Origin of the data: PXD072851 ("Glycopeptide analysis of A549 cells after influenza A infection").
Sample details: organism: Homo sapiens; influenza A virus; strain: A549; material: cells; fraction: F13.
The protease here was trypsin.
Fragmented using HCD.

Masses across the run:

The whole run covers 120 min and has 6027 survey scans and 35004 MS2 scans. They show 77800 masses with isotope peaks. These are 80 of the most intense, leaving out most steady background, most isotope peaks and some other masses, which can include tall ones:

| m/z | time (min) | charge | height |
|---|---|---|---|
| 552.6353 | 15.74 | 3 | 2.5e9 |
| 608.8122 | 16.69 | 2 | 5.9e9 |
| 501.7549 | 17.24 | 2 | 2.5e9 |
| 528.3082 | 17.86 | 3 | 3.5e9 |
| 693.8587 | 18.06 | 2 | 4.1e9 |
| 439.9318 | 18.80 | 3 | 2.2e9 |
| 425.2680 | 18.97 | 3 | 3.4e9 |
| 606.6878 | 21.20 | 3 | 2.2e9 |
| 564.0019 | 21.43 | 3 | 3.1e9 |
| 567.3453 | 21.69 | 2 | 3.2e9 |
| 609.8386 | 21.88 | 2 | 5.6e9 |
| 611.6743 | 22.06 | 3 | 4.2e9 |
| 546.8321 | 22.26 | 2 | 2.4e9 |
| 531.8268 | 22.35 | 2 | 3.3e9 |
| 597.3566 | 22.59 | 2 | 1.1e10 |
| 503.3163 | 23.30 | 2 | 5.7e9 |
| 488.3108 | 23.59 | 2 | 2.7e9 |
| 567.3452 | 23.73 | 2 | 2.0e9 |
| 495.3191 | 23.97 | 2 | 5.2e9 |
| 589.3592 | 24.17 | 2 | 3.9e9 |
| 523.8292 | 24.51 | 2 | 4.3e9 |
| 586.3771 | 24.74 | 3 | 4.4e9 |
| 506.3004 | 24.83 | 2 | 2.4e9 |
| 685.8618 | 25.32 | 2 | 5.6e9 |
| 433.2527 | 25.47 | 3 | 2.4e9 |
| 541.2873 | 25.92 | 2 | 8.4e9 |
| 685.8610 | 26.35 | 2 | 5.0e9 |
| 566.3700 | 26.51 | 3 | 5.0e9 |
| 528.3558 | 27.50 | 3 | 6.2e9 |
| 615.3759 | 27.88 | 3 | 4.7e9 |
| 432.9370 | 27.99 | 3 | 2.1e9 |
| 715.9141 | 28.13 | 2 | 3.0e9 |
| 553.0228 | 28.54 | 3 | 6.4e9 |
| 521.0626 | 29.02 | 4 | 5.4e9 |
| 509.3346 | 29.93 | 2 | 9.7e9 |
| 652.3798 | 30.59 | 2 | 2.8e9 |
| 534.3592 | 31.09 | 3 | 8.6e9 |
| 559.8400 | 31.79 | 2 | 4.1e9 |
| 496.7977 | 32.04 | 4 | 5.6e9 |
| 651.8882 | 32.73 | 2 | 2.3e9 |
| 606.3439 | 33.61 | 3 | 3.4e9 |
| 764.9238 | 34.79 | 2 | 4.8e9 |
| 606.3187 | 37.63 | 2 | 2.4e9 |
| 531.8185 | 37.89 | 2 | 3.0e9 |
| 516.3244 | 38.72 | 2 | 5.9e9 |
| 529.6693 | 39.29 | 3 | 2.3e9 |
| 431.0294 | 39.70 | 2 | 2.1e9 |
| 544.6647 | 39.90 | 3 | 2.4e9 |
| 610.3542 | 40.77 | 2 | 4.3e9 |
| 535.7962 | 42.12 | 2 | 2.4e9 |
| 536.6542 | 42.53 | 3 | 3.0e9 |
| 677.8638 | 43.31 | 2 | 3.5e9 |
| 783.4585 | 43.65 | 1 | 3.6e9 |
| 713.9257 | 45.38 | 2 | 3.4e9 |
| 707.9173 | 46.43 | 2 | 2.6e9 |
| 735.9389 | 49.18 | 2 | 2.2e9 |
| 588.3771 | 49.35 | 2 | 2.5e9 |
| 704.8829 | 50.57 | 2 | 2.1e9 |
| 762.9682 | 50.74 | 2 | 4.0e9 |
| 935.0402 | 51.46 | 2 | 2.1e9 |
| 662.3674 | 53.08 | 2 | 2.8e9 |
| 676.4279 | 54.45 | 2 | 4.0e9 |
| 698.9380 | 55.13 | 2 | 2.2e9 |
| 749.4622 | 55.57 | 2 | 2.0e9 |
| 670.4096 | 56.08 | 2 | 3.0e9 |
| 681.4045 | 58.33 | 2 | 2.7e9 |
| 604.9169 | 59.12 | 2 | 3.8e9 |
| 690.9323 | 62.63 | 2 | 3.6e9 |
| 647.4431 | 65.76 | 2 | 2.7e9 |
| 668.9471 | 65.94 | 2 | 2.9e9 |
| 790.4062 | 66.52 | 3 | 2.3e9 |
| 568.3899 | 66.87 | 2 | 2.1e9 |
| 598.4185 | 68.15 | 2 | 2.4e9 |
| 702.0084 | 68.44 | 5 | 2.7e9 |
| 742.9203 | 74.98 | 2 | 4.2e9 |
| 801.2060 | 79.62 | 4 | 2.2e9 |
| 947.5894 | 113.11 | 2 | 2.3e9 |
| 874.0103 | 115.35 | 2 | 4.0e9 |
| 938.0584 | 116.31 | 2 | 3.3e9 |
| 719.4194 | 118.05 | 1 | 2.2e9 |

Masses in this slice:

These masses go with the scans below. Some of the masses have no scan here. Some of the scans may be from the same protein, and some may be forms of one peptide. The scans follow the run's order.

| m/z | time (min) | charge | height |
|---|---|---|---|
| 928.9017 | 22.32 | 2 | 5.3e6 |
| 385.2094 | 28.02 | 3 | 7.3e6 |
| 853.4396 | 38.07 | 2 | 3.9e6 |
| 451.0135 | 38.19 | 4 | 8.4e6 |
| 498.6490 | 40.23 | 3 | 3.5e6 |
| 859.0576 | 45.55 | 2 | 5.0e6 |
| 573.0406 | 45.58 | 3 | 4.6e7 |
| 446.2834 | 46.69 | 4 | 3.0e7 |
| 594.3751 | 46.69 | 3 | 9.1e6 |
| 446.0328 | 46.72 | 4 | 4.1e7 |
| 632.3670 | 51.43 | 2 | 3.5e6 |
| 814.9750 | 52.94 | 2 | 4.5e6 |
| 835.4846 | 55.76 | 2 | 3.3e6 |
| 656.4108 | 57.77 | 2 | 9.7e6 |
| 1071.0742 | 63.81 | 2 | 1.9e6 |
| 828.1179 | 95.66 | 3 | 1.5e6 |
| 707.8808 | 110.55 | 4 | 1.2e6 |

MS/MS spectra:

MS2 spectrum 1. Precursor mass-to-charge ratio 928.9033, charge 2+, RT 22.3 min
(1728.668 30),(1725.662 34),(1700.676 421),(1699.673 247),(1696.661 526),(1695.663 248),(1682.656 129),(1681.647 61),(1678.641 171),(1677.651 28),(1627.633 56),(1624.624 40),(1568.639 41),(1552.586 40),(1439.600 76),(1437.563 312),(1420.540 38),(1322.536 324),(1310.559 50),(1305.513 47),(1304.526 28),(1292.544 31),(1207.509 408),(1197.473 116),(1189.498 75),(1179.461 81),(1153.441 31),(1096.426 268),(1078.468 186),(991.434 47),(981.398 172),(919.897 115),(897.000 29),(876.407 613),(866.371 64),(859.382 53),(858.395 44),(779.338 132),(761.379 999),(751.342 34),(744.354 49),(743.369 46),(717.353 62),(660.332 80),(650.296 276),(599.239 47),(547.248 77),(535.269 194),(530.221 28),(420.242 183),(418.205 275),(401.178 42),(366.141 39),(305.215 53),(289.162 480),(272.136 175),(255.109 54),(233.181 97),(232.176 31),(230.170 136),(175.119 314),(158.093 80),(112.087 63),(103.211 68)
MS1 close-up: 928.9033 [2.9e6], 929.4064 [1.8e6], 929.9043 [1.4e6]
Interpretation: [+304.2071]-DDDESDDTLEENR, 99%
Explained peaks: 175.119 (y1+ +R); 289.162 (y2+ +N); 418.205 (y3+ +E); 547.248 (y4+ +E); 660.332 (y5+ +L); 761.379 (y6+ +T); 876.407 (y7+ +D); 991.434 (y8+ +D); 1078.468 (y9+ +S); 1207.509 (y10+ +E); 1322.536 (y11+ +D); 1437.563 (y12+ +D); 420.242 (b1+ +[+304.2071]-D); 535.269 (b2+ +D); 650.296 (b3+ +D); 779.338 (b4+ +E); 866.371 (b5+ +S); 981.398 (b6+ +D); 1096.426 (b7+ +D); 1197.473 (b8+ +T); 1310.559 (b9+ +L); 1439.600 (b10+ +E); 1568.639 (b11+ +E); 158.093 (y1-NH3+); 272.136 (y2-NH3+); 401.178 (y3-NH3+); 530.221 (y4-NH3+); 743.369 (y6-H2O+); 744.354 (y6-NH3+); 858.395 (y7-H2O+); 859.382 (y7-NH3+); 1189.498 (y10-H2O+); 1304.526 (y11-H2O+); 1305.513 (y11-NH3+); 1420.540 (y12-NH3+); 1179.461 (b8-H2O+); 1292.544 (b9-H2O+); 751.342 (a4+); 919.897 (parent-H2O++); 112.087 (immonium R-NH3); 305.215 (cleaved tag)

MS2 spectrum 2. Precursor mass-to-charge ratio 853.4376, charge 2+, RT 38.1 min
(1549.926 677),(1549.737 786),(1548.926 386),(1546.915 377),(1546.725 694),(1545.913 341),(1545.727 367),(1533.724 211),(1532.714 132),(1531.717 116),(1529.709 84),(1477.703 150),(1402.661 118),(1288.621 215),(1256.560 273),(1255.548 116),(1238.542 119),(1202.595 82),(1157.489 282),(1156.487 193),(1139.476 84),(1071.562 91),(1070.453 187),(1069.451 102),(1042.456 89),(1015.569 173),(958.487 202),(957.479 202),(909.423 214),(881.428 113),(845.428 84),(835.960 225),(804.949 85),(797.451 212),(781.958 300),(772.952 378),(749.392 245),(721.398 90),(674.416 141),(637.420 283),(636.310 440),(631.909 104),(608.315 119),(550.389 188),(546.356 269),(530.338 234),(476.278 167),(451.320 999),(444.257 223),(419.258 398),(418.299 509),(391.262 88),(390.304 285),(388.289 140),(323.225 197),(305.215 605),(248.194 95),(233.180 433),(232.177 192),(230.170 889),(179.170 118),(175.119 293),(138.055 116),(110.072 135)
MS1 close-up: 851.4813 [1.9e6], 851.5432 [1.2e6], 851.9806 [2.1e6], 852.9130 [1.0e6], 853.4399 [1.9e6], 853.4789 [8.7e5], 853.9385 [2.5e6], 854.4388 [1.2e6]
Interpretation: [+304.2071]-NGC[+57.0215]LC[+57.0215]C[+57.0215]SVK[+304.2071], 99%
Explained peaks: 451.320 (y1+ +K[+304.2071]); 550.389 (y2+ +V); 637.420 (y3+ +S); 797.451 (y4+ +C[+57.0215]); 957.479 (y5+ +C[+57.0215]); 419.258 (b1+ +[+304.2071]-N); 476.278 (b2+ +G); 636.310 (b3+ +C[+57.0215]); 749.392 (b4+ +L); 909.423 (b5+ +C[+57.0215]); 1069.451 (b6+ +C[+57.0215]); 1156.487 (b7+ +S); 1255.548 (b8+ +V); 391.262 (a1+); 608.315 (a3+); 721.398 (a4+); 881.428 (a5+); 305.215 (cleaved tag); 958.487 (y5+ M+1)

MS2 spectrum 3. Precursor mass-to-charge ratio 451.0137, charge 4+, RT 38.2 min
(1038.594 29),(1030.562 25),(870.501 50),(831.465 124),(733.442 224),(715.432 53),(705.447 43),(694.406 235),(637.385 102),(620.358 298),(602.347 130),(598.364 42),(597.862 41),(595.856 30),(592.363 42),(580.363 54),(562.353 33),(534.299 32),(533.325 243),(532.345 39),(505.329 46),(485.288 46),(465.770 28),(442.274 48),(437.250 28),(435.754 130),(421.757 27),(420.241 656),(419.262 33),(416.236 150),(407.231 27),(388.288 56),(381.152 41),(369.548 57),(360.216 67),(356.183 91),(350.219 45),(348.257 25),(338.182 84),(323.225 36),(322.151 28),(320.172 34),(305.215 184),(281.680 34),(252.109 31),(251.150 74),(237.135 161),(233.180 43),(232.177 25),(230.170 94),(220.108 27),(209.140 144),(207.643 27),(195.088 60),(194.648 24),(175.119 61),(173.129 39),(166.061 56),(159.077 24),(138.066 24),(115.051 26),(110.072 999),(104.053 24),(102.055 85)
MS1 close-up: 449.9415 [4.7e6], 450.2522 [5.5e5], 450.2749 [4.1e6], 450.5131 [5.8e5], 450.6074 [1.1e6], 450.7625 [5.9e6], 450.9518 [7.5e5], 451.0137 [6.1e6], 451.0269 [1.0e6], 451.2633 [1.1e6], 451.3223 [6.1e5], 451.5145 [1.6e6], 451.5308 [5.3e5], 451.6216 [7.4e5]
Interpretation: [+304.2071]-DLSLHVHGGEK[+304.2071] as its M+1 isotope, 99%
Explained peaks: 580.363 (y2+ +EK[+304.2071]); 637.385 (y3+ +G); 694.406 (y4+ +G); 831.465 (y5+ +H); 416.236 (y5++); 465.770 (y6++ +V); 534.299 (y7++ +H); 420.241 (b1+ +[+304.2071]-D); 533.325 (b2+ +L); 620.358 (b3+ +S); 733.442 (b4+ +L); 870.501 (b5+ +H); 435.754 (b5++); 485.288 (b6++ +V); 369.548 (b7+++ +H); 562.353 (y2-H2O+); 281.680 (y2-H2O++); 407.231 (y5-H2O++); 602.347 (b3-H2O+); 715.432 (b4-H2O+); 505.329 (a2+); 592.363 (a3+); 705.447 (a4+); 115.051 (GG internal); 195.088 (HG internal); 209.140 (HV-CO internal); 237.135 (HV internal); 251.150 (LH internal); 252.109 (HGG internal); 320.172 (SLH-H2O internal); 338.182 (SLH internal); 350.219 (LHV internal); 381.152 (HGGE internal); 437.250 (SLHV internal); 102.055 (immonium E); 110.072 (immonium H); 305.215 (cleaved tag)

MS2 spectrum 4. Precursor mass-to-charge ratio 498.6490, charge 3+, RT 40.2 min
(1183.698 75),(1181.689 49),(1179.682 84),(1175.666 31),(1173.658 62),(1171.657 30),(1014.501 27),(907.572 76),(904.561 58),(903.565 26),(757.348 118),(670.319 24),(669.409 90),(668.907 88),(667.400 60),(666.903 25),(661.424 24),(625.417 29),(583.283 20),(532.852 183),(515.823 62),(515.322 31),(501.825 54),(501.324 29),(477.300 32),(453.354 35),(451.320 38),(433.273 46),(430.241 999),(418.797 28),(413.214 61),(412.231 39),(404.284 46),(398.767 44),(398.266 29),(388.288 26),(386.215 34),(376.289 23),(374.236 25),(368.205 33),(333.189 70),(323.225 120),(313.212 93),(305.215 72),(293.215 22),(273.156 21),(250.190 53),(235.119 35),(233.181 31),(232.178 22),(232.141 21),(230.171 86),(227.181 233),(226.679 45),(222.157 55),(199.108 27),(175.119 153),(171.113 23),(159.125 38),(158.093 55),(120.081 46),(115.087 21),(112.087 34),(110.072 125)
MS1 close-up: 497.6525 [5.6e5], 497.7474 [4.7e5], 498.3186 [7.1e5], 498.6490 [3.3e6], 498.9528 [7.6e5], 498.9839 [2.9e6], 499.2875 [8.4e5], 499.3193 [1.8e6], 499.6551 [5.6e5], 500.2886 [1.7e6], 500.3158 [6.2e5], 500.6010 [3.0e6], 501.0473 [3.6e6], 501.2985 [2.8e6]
Interpretation: [+304.2071]-VK[+304.2071]LDPTGR, 99%
Explained peaks: 175.119 (y1+ +R); 232.141 (y2+ +G); 333.189 (y3+ +T); 430.241 (y4+ +P); 404.284 (b1+ +[+304.2071]-V); 418.797 (b2++ +K[+304.2071]); 532.852 (b4++ +LD); 158.093 (y1-NH3+); 412.231 (y4-H2O+); 413.214 (y4-NH3+); 376.289 (a1+); 661.424 (K[+304.2071]LD internal); 112.087 (immonium R-NH3); 305.215 (cleaved tag)

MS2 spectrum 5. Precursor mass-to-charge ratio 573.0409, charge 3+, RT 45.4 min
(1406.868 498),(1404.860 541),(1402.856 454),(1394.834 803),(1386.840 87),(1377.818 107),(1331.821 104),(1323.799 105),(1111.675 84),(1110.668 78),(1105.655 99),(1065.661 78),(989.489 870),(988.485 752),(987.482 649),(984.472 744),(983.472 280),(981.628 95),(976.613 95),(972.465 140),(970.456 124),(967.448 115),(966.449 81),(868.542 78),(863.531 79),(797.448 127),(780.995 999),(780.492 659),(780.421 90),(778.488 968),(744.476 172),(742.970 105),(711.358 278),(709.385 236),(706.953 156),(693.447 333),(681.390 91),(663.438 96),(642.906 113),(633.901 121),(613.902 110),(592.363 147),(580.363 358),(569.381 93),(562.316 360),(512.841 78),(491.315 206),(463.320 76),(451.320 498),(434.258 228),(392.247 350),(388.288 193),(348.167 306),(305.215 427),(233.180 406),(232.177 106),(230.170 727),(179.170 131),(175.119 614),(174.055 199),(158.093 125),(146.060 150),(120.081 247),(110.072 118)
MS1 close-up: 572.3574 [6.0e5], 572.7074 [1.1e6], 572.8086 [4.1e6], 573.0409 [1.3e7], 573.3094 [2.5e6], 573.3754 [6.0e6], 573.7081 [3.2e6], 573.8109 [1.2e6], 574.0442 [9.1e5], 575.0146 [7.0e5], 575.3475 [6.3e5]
Interpretation: [+304.2071]-SVTK[+304.2071]LEK[+304.2071], 90%
Explained peaks: 451.320 (y1+ +K[+304.2071]); 580.363 (y2+ +E); 693.447 (y3+ +L); 613.902 (y5++ +TK[+304.2071]); 663.438 (y6++ +V); 392.247 (b1+ +[+304.2071]-S); 491.315 (b2+ +V); 592.363 (b3+ +T); 512.841 (b4++ +K[+304.2071]); 569.381 (b5++ +L); 633.901 (b6++ +E); 463.320 (a2+); 305.215 (cleaved tag)

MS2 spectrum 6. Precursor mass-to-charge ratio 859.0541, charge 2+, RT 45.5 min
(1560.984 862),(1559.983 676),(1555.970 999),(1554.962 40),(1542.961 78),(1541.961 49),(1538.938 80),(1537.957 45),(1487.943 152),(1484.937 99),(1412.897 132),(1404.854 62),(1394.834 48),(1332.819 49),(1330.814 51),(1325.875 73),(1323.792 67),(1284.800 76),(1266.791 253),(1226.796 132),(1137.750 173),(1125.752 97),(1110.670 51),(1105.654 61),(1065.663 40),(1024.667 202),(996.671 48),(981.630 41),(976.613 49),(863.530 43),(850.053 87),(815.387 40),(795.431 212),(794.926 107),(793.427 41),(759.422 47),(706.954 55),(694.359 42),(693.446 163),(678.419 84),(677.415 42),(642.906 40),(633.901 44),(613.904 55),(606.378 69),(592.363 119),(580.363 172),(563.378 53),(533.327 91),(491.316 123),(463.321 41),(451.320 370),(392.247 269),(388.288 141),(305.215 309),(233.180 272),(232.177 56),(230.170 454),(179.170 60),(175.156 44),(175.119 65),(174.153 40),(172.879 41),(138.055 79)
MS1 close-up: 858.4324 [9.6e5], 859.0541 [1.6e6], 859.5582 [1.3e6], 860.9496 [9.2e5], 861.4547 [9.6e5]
The same neutral mass as scan 5, at another charge and at about the same time. The peaks in common include scan 5's b1+, b2+, b3+, b6++, y1+, y2+, y3+ and y5++.
Interpretation: [+304.2071]-SVTK[+304.2071]LEK[+304.2071], 99%
Explained peaks: 451.320 (y1+ +K[+304.2071]); 580.363 (y2+ +E); 693.446 (y3+ +L); 1125.752 (y4+ +K[+304.2071]); 563.378 (y4++); 1226.796 (y5+ +T); 613.904 (y5++); 1325.875 (y6+ +V); 392.247 (b1+ +[+304.2071]-S); 491.316 (b2+ +V); 592.363 (b3+ +T); 1024.667 (b4+ +K[+304.2071]); 1137.750 (b5+ +L); 1266.791 (b6+ +E); 633.901 (b6++); 463.321 (a2+); 996.671 (a4+); 850.053 (parent-H2O++); 305.215 (cleaved tag)

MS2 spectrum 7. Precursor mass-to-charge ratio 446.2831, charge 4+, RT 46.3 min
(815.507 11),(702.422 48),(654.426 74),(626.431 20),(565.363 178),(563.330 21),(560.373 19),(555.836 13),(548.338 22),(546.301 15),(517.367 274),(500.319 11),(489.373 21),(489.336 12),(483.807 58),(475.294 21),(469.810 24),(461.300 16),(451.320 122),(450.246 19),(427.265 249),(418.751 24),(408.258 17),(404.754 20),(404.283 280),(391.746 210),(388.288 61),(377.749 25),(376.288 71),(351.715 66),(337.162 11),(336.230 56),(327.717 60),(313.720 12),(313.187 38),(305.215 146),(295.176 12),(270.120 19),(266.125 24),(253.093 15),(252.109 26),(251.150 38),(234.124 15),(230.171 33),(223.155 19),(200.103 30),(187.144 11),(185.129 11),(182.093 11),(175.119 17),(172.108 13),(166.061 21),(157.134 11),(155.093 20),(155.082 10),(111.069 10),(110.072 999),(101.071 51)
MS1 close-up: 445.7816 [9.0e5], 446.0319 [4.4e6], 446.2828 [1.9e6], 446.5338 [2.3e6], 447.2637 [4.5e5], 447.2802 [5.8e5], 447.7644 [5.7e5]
Interpretation: [+304.2071]-VLHQALLHNK[+304.2071] as its M+1 isotope, 99%
Explained peaks: 451.320 (y1+ +K[+304.2071]); 565.363 (y2+ +N); 702.422 (y3+ +H); 351.715 (y3++); 815.507 (y4+ +L); 408.258 (y4++); 500.319 (y6++ +AL); 404.283 (b1+ +[+304.2071]-V); 517.367 (b2+ +L); 654.426 (b3+ +H); 327.717 (b3++); 391.746 (b4++ +Q); 427.265 (b5++ +A); 483.807 (b6++ +L); 548.338 (y2-NH3+); 555.836 (y7-NH3++); 418.751 (b5-NH3++); 475.294 (b6-NH3++); 376.288 (a1+); 489.373 (a2+); 626.431 (a3+); 157.134 (AL-CO internal); 172.108 (QA-CO internal); 185.129 (AL internal); 200.103 (QA internal); 223.155 (LH-CO internal); 251.150 (LH internal); 252.109 (HN internal); 266.125 (HQ internal); 313.187 (QAL internal); 337.162 (HQA internal); 450.246 (LHQA internal); 101.071 (immonium Q); 110.072 (immonium H); 305.215 (cleaved tag)

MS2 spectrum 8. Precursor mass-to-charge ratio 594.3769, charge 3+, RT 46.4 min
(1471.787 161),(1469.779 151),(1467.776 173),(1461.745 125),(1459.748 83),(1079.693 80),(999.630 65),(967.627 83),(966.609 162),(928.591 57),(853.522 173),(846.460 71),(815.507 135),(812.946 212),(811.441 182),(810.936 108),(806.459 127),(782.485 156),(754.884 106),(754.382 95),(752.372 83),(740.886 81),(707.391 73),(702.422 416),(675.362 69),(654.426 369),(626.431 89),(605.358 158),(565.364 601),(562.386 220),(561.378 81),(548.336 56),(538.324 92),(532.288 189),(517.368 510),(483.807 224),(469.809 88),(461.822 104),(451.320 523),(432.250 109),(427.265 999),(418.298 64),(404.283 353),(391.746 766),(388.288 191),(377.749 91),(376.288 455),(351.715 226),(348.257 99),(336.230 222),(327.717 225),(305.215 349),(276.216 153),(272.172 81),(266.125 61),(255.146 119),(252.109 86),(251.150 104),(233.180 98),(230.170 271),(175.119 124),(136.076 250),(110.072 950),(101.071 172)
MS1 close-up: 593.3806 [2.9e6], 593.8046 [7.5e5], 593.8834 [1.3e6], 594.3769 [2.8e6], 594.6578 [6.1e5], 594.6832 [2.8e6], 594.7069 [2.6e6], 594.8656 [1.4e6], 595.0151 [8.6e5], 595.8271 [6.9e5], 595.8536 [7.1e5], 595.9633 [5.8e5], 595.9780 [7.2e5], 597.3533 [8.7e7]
Interpretation: [+304.2071]-VLHQALLHNK[+304.2071], 99%
Explained peaks: 451.320 (y1+ +K[+304.2071]); 565.364 (y2+ +N); 702.422 (y3+ +H); 351.715 (y3++); 815.507 (y4+ +L); 928.591 (y5+ +L); 999.630 (y6+ +A); 404.283 (b1+ +[+304.2071]-V); 517.368 (b2+ +L); 654.426 (b3+ +H); 327.717 (b3++); 782.485 (b4+ +Q); 391.746 (b4++); 853.522 (b5+ +A); 427.265 (b5++); 966.609 (b6+ +L); 483.807 (b6++); 1079.693 (b7+ +L); 548.336 (y2-NH3+); 376.288 (a1+); 626.431 (a3+); 251.150 (LH internal); 252.109 (HN internal); 266.125 (HQ internal); 101.071 (immonium Q); 110.072 (immonium H); 305.215 (cleaved tag)

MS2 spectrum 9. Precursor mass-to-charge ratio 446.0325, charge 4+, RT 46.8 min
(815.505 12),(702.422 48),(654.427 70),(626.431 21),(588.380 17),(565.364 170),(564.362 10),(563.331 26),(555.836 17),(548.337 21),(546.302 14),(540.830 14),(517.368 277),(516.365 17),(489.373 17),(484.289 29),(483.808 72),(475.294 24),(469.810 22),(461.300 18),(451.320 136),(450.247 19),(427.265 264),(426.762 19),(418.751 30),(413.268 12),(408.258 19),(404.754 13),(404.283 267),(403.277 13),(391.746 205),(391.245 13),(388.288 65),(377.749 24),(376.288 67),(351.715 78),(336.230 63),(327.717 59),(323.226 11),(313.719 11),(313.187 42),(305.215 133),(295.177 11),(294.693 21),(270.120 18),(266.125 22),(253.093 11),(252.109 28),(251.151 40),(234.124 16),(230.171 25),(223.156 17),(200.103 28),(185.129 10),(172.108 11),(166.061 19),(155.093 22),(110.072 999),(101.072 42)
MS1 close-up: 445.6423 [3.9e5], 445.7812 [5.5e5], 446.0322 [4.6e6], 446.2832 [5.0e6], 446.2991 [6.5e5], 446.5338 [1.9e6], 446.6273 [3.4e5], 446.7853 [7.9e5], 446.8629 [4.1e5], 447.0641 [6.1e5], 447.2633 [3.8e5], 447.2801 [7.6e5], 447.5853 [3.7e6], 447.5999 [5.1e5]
The same neutral mass as scan 8, at another charge and at about the same time. Shared peaks include that scan's b4++, b5++, b6++, y1+, y2+, y3+, y3++ and y4+.
Interpretation: [+304.2071]-VLHQALLHNK[+304.2071], 99%
Explained peaks: 451.320 (y1+ +K[+304.2071]); 565.364 (y2+ +N); 702.422 (y3+ +H); 351.715 (y3++); 815.505 (y4+ +L); 408.258 (y4++); 404.283 (b1+ +[+304.2071]-V); 517.368 (b2+ +L); 654.427 (b3+ +H); 327.717 (b3++); 391.746 (b4++ +Q); 427.265 (b5++ +A); 483.808 (b6++ +L); 548.337 (y2-NH3+); 555.836 (y7-NH3++); 418.751 (b5-NH3++); 475.294 (b6-NH3++); 376.288 (a1+); 489.373 (a2+); 626.431 (a3+); 172.108 (QA-CO internal); 185.129 (AL internal); 200.103 (QA internal); 223.156 (LH-CO internal); 251.151 (LH internal); 252.109 (HN internal); 266.125 (HQ internal); 313.187 (QAL internal); 450.247 (LHQA internal); 101.072 (immonium Q); 110.072 (immonium H); 305.215 (cleaved tag)

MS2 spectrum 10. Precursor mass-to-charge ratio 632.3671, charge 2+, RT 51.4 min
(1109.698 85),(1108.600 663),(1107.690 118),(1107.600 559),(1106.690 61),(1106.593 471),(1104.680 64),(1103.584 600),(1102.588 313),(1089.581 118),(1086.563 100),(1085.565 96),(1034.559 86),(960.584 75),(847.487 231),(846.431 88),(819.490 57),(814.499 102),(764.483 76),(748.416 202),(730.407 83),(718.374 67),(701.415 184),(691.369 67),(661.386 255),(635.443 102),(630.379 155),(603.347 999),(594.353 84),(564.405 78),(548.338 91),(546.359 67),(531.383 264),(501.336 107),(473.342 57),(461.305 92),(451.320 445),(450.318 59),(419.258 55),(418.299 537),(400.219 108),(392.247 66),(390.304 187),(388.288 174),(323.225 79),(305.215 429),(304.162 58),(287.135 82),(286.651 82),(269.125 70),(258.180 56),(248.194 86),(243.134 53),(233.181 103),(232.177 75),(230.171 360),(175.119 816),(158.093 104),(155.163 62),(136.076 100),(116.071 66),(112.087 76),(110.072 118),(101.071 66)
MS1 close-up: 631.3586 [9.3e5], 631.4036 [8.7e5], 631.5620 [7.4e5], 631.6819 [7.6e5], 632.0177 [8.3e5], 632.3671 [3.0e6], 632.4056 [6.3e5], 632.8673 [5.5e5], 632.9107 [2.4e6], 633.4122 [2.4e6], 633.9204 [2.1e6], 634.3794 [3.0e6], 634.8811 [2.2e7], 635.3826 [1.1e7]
Interpretation: [+304.2071]-LQDSVLER, 99%
Explained peaks: 175.119 (y1+ +R); 304.162 (y2+ +E); 603.347 (y5+ +SVL); 718.374 (y6+ +D); 846.431 (y7+ +Q); 418.299 (b1+ +[+304.2071]-L); 546.359 (b2+ +Q); 661.386 (b3+ +D); 748.416 (b4+ +S); 847.487 (b5+ +V); 158.093 (y1-NH3+); 287.135 (y2-NH3+); 400.219 (y3-NH3+); 730.407 (b4-H2O+); 390.304 (a1+); 819.490 (a5+); 101.071 (immonium Q); 112.087 (immonium R-NH3); 305.215 (cleaved tag)

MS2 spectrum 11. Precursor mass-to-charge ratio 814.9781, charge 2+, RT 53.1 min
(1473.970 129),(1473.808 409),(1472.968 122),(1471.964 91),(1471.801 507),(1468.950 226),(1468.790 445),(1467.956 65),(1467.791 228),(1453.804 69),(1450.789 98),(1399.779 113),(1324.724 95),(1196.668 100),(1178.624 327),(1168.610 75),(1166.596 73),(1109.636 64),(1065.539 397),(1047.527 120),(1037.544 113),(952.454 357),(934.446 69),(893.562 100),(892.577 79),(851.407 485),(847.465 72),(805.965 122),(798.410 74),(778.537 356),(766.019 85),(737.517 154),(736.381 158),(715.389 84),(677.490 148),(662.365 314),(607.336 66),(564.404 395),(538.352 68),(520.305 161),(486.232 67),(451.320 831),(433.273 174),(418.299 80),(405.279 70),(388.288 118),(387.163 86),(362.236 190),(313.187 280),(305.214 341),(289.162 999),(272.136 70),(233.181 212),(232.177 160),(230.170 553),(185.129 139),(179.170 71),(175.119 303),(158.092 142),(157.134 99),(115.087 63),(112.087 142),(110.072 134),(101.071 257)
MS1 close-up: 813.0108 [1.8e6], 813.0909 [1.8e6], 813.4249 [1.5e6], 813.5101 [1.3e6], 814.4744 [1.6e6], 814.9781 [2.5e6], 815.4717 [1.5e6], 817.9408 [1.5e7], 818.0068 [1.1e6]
Interpretation: [+304.2071]-GASSEDTLLK[+304.2071], 90%
Explained peaks: 451.320 (y1+ +K[+304.2071]); 564.404 (y2+ +L); 677.490 (y3+ +L); 778.537 (y4+ +T); 893.562 (y5+ +D); 1109.636 (y7+ +SE); 1196.668 (y8+ +S); 362.236 (b1+ +[+304.2071]-G); 433.273 (b2+ +A); 520.305 (b3+ +S); 607.336 (b4+ +S); 736.381 (b5+ +E); 851.407 (b6+ +D); 952.454 (b7+ +T); 1065.539 (b8+ +L); 1178.624 (b9+ +L); 934.446 (b7-H2O+); 1047.527 (b8-H2O+); 405.279 (a2+); 1037.544 (a8+); 805.965 (parent-H2O++); 305.214 (cleaved tag)

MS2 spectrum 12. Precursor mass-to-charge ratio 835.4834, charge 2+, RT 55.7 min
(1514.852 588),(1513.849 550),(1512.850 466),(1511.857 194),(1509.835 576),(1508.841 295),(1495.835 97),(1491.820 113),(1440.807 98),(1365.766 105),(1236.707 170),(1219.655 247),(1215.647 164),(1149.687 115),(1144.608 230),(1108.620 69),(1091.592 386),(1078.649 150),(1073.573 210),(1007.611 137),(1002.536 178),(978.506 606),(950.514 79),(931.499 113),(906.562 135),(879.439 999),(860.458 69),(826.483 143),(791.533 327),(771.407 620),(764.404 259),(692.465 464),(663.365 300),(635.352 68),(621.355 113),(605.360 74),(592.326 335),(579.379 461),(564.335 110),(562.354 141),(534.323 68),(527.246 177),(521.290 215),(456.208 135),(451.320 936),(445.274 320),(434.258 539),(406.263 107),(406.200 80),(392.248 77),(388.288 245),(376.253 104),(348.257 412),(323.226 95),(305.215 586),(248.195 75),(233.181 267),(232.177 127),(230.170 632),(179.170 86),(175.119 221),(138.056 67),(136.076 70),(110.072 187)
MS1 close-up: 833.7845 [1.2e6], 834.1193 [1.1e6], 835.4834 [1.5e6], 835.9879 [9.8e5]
Interpretation: [+304.2071]-ESAATDVLQK[+304.2071], 99%
Explained peaks: 451.320 (y1+ +K[+304.2071]); 579.379 (y2+ +Q); 692.465 (y3+ +L); 791.533 (y4+ +V); 906.562 (y5+ +D); 1007.611 (y6+ +T); 1078.649 (y7+ +A); 1149.687 (y8+ +A); 1236.707 (y9+ +S); 434.258 (b1+ +[+304.2071]-E); 521.290 (b2+ +S); 592.326 (b3+ +A); 663.365 (b4+ +A); 879.439 (b6+ +TD); 978.506 (b7+ +V); 1091.592 (b8+ +L); 1219.655 (b9+ +Q); 562.354 (y2-NH3+); 445.274 (y5-NH3++); 1073.573 (b8-H2O+); 406.263 (a1+); 564.335 (a3+); 950.514 (a7+); 826.483 (parent-H2O++); 305.215 (cleaved tag)

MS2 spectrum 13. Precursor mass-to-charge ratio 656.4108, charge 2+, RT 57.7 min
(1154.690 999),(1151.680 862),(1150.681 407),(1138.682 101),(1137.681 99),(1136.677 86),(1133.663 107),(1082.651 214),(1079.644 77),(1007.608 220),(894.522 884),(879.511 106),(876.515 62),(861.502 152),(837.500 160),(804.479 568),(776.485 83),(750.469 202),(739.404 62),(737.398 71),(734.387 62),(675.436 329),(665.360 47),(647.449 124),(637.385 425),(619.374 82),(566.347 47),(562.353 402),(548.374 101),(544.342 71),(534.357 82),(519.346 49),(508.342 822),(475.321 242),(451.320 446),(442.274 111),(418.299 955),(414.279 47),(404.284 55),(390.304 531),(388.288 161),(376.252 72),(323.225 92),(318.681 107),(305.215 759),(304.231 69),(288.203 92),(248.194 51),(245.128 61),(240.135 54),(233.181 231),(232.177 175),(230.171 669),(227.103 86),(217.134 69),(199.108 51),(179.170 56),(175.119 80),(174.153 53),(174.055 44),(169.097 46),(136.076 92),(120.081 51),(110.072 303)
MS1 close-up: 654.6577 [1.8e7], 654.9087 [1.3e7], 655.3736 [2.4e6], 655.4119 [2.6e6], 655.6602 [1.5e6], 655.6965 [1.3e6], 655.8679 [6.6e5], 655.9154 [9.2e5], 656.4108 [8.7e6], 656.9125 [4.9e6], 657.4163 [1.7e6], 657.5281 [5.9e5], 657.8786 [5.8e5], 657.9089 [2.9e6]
Interpretation: [+304.2071]-IGSLEGK[+304.2071], 99%
Explained peaks: 451.320 (y1+ +K[+304.2071]); 508.342 (y2+ +G); 637.385 (y3+ +E); 750.469 (y4+ +L); 837.500 (y5+ +S); 894.522 (y6+ +G); 418.299 (b1+ +[+304.2071]-I); 475.321 (b2+ +G); 562.353 (b3+ +S); 675.436 (b4+ +L); 804.479 (b5+ +E); 861.502 (b6+ +G); 619.374 (y3-H2O+); 876.515 (y6-H2O+); 544.342 (b3-H2O+); 390.304 (a1+); 534.357 (a3+); 776.485 (a5+); 305.215 (cleaved tag)

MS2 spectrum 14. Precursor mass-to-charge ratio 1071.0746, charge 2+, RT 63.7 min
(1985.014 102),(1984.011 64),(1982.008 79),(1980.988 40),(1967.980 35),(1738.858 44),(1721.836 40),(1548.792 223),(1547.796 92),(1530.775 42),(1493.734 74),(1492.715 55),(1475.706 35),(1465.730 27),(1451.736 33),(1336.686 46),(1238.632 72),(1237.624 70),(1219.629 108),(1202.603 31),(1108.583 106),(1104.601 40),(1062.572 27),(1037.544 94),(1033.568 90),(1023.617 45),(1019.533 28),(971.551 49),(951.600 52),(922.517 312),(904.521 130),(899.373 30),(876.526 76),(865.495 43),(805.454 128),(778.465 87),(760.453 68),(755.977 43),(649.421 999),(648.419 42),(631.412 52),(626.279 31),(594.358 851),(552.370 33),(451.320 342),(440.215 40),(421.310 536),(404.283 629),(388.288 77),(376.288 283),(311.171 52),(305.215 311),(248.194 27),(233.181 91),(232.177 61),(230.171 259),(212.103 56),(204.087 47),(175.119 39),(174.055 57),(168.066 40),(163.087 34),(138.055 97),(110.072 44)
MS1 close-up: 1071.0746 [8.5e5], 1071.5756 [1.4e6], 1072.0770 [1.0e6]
Interpretation: [+304.2071]-VW[+3.9949]PNVEADGSEPTK[+304.2071], 90%
Explained peaks: 451.320 (y1+ +K[+304.2071]); 552.370 (y2+ +T); 649.421 (y3+ +P); 778.465 (y4+ +E); 865.495 (y5+ +S); 922.517 (y6+ +G); 1037.544 (y7+ +D); 1108.583 (y8+ +A); 1237.624 (y9+ +E); 1336.686 (y10+ +V); 1547.796 (y12+ +PN); 404.283 (b1+ +[+304.2071]-V); 594.358 (b2+ +W[+3.9949]); 805.454 (b4+ +PN); 904.521 (b5+ +V); 1033.568 (b6+ +E); 1104.601 (b7+ +A); 1219.629 (b8+ +D); 1492.715 (b11+ +GSE); 631.412 (y3-H2O+); 760.453 (y4-H2O+); 1019.533 (y7-H2O+); 1530.775 (y12-NH3+); 1202.603 (b8-NH3+); 1475.706 (b11-NH3+); 376.288 (a1+); 876.526 (a5+); 212.103 (PN internal); 311.171 (PNV internal); 440.215 (PNVE internal); 626.279 (PNVEAD internal); 305.215 (cleaved tag); 1238.632 (y9+ M+1)

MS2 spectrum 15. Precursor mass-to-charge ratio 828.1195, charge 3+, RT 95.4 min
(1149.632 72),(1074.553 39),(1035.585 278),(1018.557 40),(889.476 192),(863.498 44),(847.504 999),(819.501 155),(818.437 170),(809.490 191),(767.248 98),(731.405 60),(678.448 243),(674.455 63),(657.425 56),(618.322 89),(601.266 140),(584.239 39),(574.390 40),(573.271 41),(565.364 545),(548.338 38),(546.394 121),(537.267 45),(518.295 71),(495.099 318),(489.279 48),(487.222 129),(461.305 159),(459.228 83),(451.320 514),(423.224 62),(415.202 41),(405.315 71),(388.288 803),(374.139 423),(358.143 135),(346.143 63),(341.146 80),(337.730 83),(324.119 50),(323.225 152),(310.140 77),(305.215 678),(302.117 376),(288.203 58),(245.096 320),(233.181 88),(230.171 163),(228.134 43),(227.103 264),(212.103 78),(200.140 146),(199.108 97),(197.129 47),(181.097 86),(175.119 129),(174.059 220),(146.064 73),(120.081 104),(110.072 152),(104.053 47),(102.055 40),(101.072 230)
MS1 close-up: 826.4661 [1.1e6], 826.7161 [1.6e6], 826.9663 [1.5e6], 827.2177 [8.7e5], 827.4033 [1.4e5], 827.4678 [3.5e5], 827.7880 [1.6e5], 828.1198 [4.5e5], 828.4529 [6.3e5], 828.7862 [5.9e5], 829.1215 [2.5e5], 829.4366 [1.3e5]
Interpretation: [+42.0106]-MQLK[+304.2071]PM[+15.9949]EINPEMLNK[+304.2071], 99%
Explained peaks: 451.320 (y1+ +K[+304.2071]); 565.364 (y2+ +N); 678.448 (y3+ +L); 809.490 (y4+ +M); 1035.585 (y6+ +PE); 518.295 (y6++); 1149.632 (y7+ +N); 174.059 (b1+ +[+42.0106]-M); 302.117 (b2+ +Q); 415.202 (b3+ +L); 847.504 (b4+ +K[+304.2071]); 548.338 (y2-NH3+); 1018.557 (y6-NH3+); 146.064 (a1+); 341.146 (NPE internal); 358.143 (PEM internal); 374.139 (PM[+15.9949]E internal); 487.222 (PM[+15.9949]EI internal); 601.266 (PM[+15.9949]EIN internal); 674.455 (QLK[+304.2071] internal); 101.072 (immonium Q); 102.055 (immonium E); 104.053 (immonium M); 305.215 (cleaved tag)

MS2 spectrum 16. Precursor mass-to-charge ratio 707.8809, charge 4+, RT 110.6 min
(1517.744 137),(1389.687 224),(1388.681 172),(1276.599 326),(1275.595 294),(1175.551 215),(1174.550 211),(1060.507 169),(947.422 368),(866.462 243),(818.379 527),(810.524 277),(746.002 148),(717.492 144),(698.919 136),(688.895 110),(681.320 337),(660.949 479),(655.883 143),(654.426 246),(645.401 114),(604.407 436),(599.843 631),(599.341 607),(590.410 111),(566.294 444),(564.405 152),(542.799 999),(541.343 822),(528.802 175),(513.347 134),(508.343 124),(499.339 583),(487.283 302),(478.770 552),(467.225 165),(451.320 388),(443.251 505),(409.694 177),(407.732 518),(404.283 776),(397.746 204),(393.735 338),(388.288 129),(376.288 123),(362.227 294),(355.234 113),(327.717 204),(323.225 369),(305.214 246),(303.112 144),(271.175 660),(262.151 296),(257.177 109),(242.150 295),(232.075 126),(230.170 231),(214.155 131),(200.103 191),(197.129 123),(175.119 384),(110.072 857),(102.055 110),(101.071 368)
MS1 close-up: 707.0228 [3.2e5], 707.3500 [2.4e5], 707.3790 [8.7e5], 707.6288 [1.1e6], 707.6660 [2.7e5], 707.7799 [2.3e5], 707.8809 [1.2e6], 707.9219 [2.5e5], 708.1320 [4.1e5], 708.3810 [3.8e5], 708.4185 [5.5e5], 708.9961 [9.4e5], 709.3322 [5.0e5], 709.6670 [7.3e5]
Interpretation: [+304.2071]-VHLC[+57.0215]AAQLLQLTNLEHDVYER as its M+2 isotope, 99%
Explained peaks: 175.119 (y1+ +R); 467.225 (y3+ +YE); 566.294 (y4+ +V); 681.320 (y5+ +D); 818.379 (y6+ +H); 409.694 (y6++); 947.422 (y7+ +E); 1060.507 (y8+ +L); 1174.550 (y9+ +N); 1275.595 (y10+ +T); 1388.681 (y11+ +L); 404.283 (b1+ +[+304.2071]-V); 541.343 (b2+ +H); 271.175 (b2++); 654.426 (b3+ +L); 327.717 (b3++); 407.732 (b4++ +C[+57.0215]); 443.251 (b5++ +A); 478.770 (b6++ +A); 542.799 (b7++ +Q); 599.341 (b8++ +L); 655.883 (b9++ +L); 376.288 (a1+); 513.347 (a2+); 200.103 (AQ internal); 214.155 (QL-CO internal); 232.075 (C[+57.0215]A internal); 242.150 (QL internal); 303.112 (C[+57.0215]AA internal); 355.234 (QLL internal); 101.071 (immonium Q); 102.055 (immonium E); 110.072 (immonium H); 305.214 (cleaved tag); 599.843 (b8++ M+1); 1175.551 (y9+ M+1); 1276.599 (y10+ M+1); 1389.687 (y11+ M+1)

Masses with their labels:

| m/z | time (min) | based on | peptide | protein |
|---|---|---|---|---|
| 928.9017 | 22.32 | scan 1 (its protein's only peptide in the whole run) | [+304.2071]-DDDESDDTLEENR | KCT2 (or a close relative) (rests on one peptide) |
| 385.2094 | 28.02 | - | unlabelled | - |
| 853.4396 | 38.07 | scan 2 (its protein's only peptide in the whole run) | [+304.2071]-NGC[+57.0215]LC[+57.0215]C[+57.0215]SVK[+304.2071] | ZNG1E (or a close relative) (rests on one peptide) |
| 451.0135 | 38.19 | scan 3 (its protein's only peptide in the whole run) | [+304.2071]-DLSLHVHGGEK[+304.2071] as its M+1 isotope | ABCC3 (rests on one peptide) |
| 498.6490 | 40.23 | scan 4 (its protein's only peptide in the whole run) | [+304.2071]-VK[+304.2071]LDPTGR | MAN2C1 (rests on one peptide) |
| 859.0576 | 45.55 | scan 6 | [+304.2071]-SVTK[+304.2071]LEK[+304.2071] | TPM1 |
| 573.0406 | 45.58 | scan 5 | [+304.2071]-SVTK[+304.2071]LEK[+304.2071] | TPM1 |
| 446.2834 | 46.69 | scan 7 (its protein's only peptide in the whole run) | [+304.2071]-VLHQALLHNK[+304.2071] as its M+1 isotope | ABCC3 (rests on one peptide) |
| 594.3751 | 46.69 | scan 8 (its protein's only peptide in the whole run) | [+304.2071]-VLHQALLHNK[+304.2071] | ABCC3 (rests on one peptide) |
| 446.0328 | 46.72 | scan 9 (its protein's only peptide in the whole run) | [+304.2071]-VLHQALLHNK[+304.2071] | ABCC3 (rests on one peptide) |
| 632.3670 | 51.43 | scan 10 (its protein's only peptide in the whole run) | [+304.2071]-LQDSVLER | GOLPH3L (rests on one peptide) |
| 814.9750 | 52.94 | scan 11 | [+304.2071]-GASSEDTLLK[+304.2071] | UCHL1 |
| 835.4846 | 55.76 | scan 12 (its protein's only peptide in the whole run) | [+304.2071]-ESAATDVLQK[+304.2071] | DNAJC11 (rests on one peptide) |
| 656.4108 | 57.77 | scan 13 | [+304.2071]-IGSLEGK[+304.2071] | PIK3C3 |
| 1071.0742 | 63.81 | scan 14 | [+304.2071]-VW[+3.9949]PNVEADGSEPTK[+304.2071] | PIK3C3 |
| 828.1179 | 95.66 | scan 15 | [+42.0106]-MQLK[+304.2071]PM[+15.9949]EINPEMLNK[+304.2071] | UCHL1 |
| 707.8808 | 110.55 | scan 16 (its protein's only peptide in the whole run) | [+304.2071]-VHLC[+57.0215]AAQLLQLTNLEHDVYER as its M+2 isotope | SAP130 (rests on one peptide) |

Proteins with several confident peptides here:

- Scans 3, 7, 8 and 9: 2 peptides of ATP-binding cassette sub-family C member 3 (ABCC3, O15438). These scans cover residues 1043-1052 and 1308-1318 of its 1527 residues.
- Scans 11 and 15: 2 peptides of Ubiquitin carboxyl-terminal hydrolase isozyme L1 (UCHL1, P09936). These scans cover residues 1-15 and 186-195 of its 223 residues.
- Scans 13 and 14: 2 peptides of Phosphatidylinositol 3-kinase catalytic subunit type 3 (PIK3C3, Q8NEB9). These scans cover residues 23-29 and 145-158 of its 887 residues.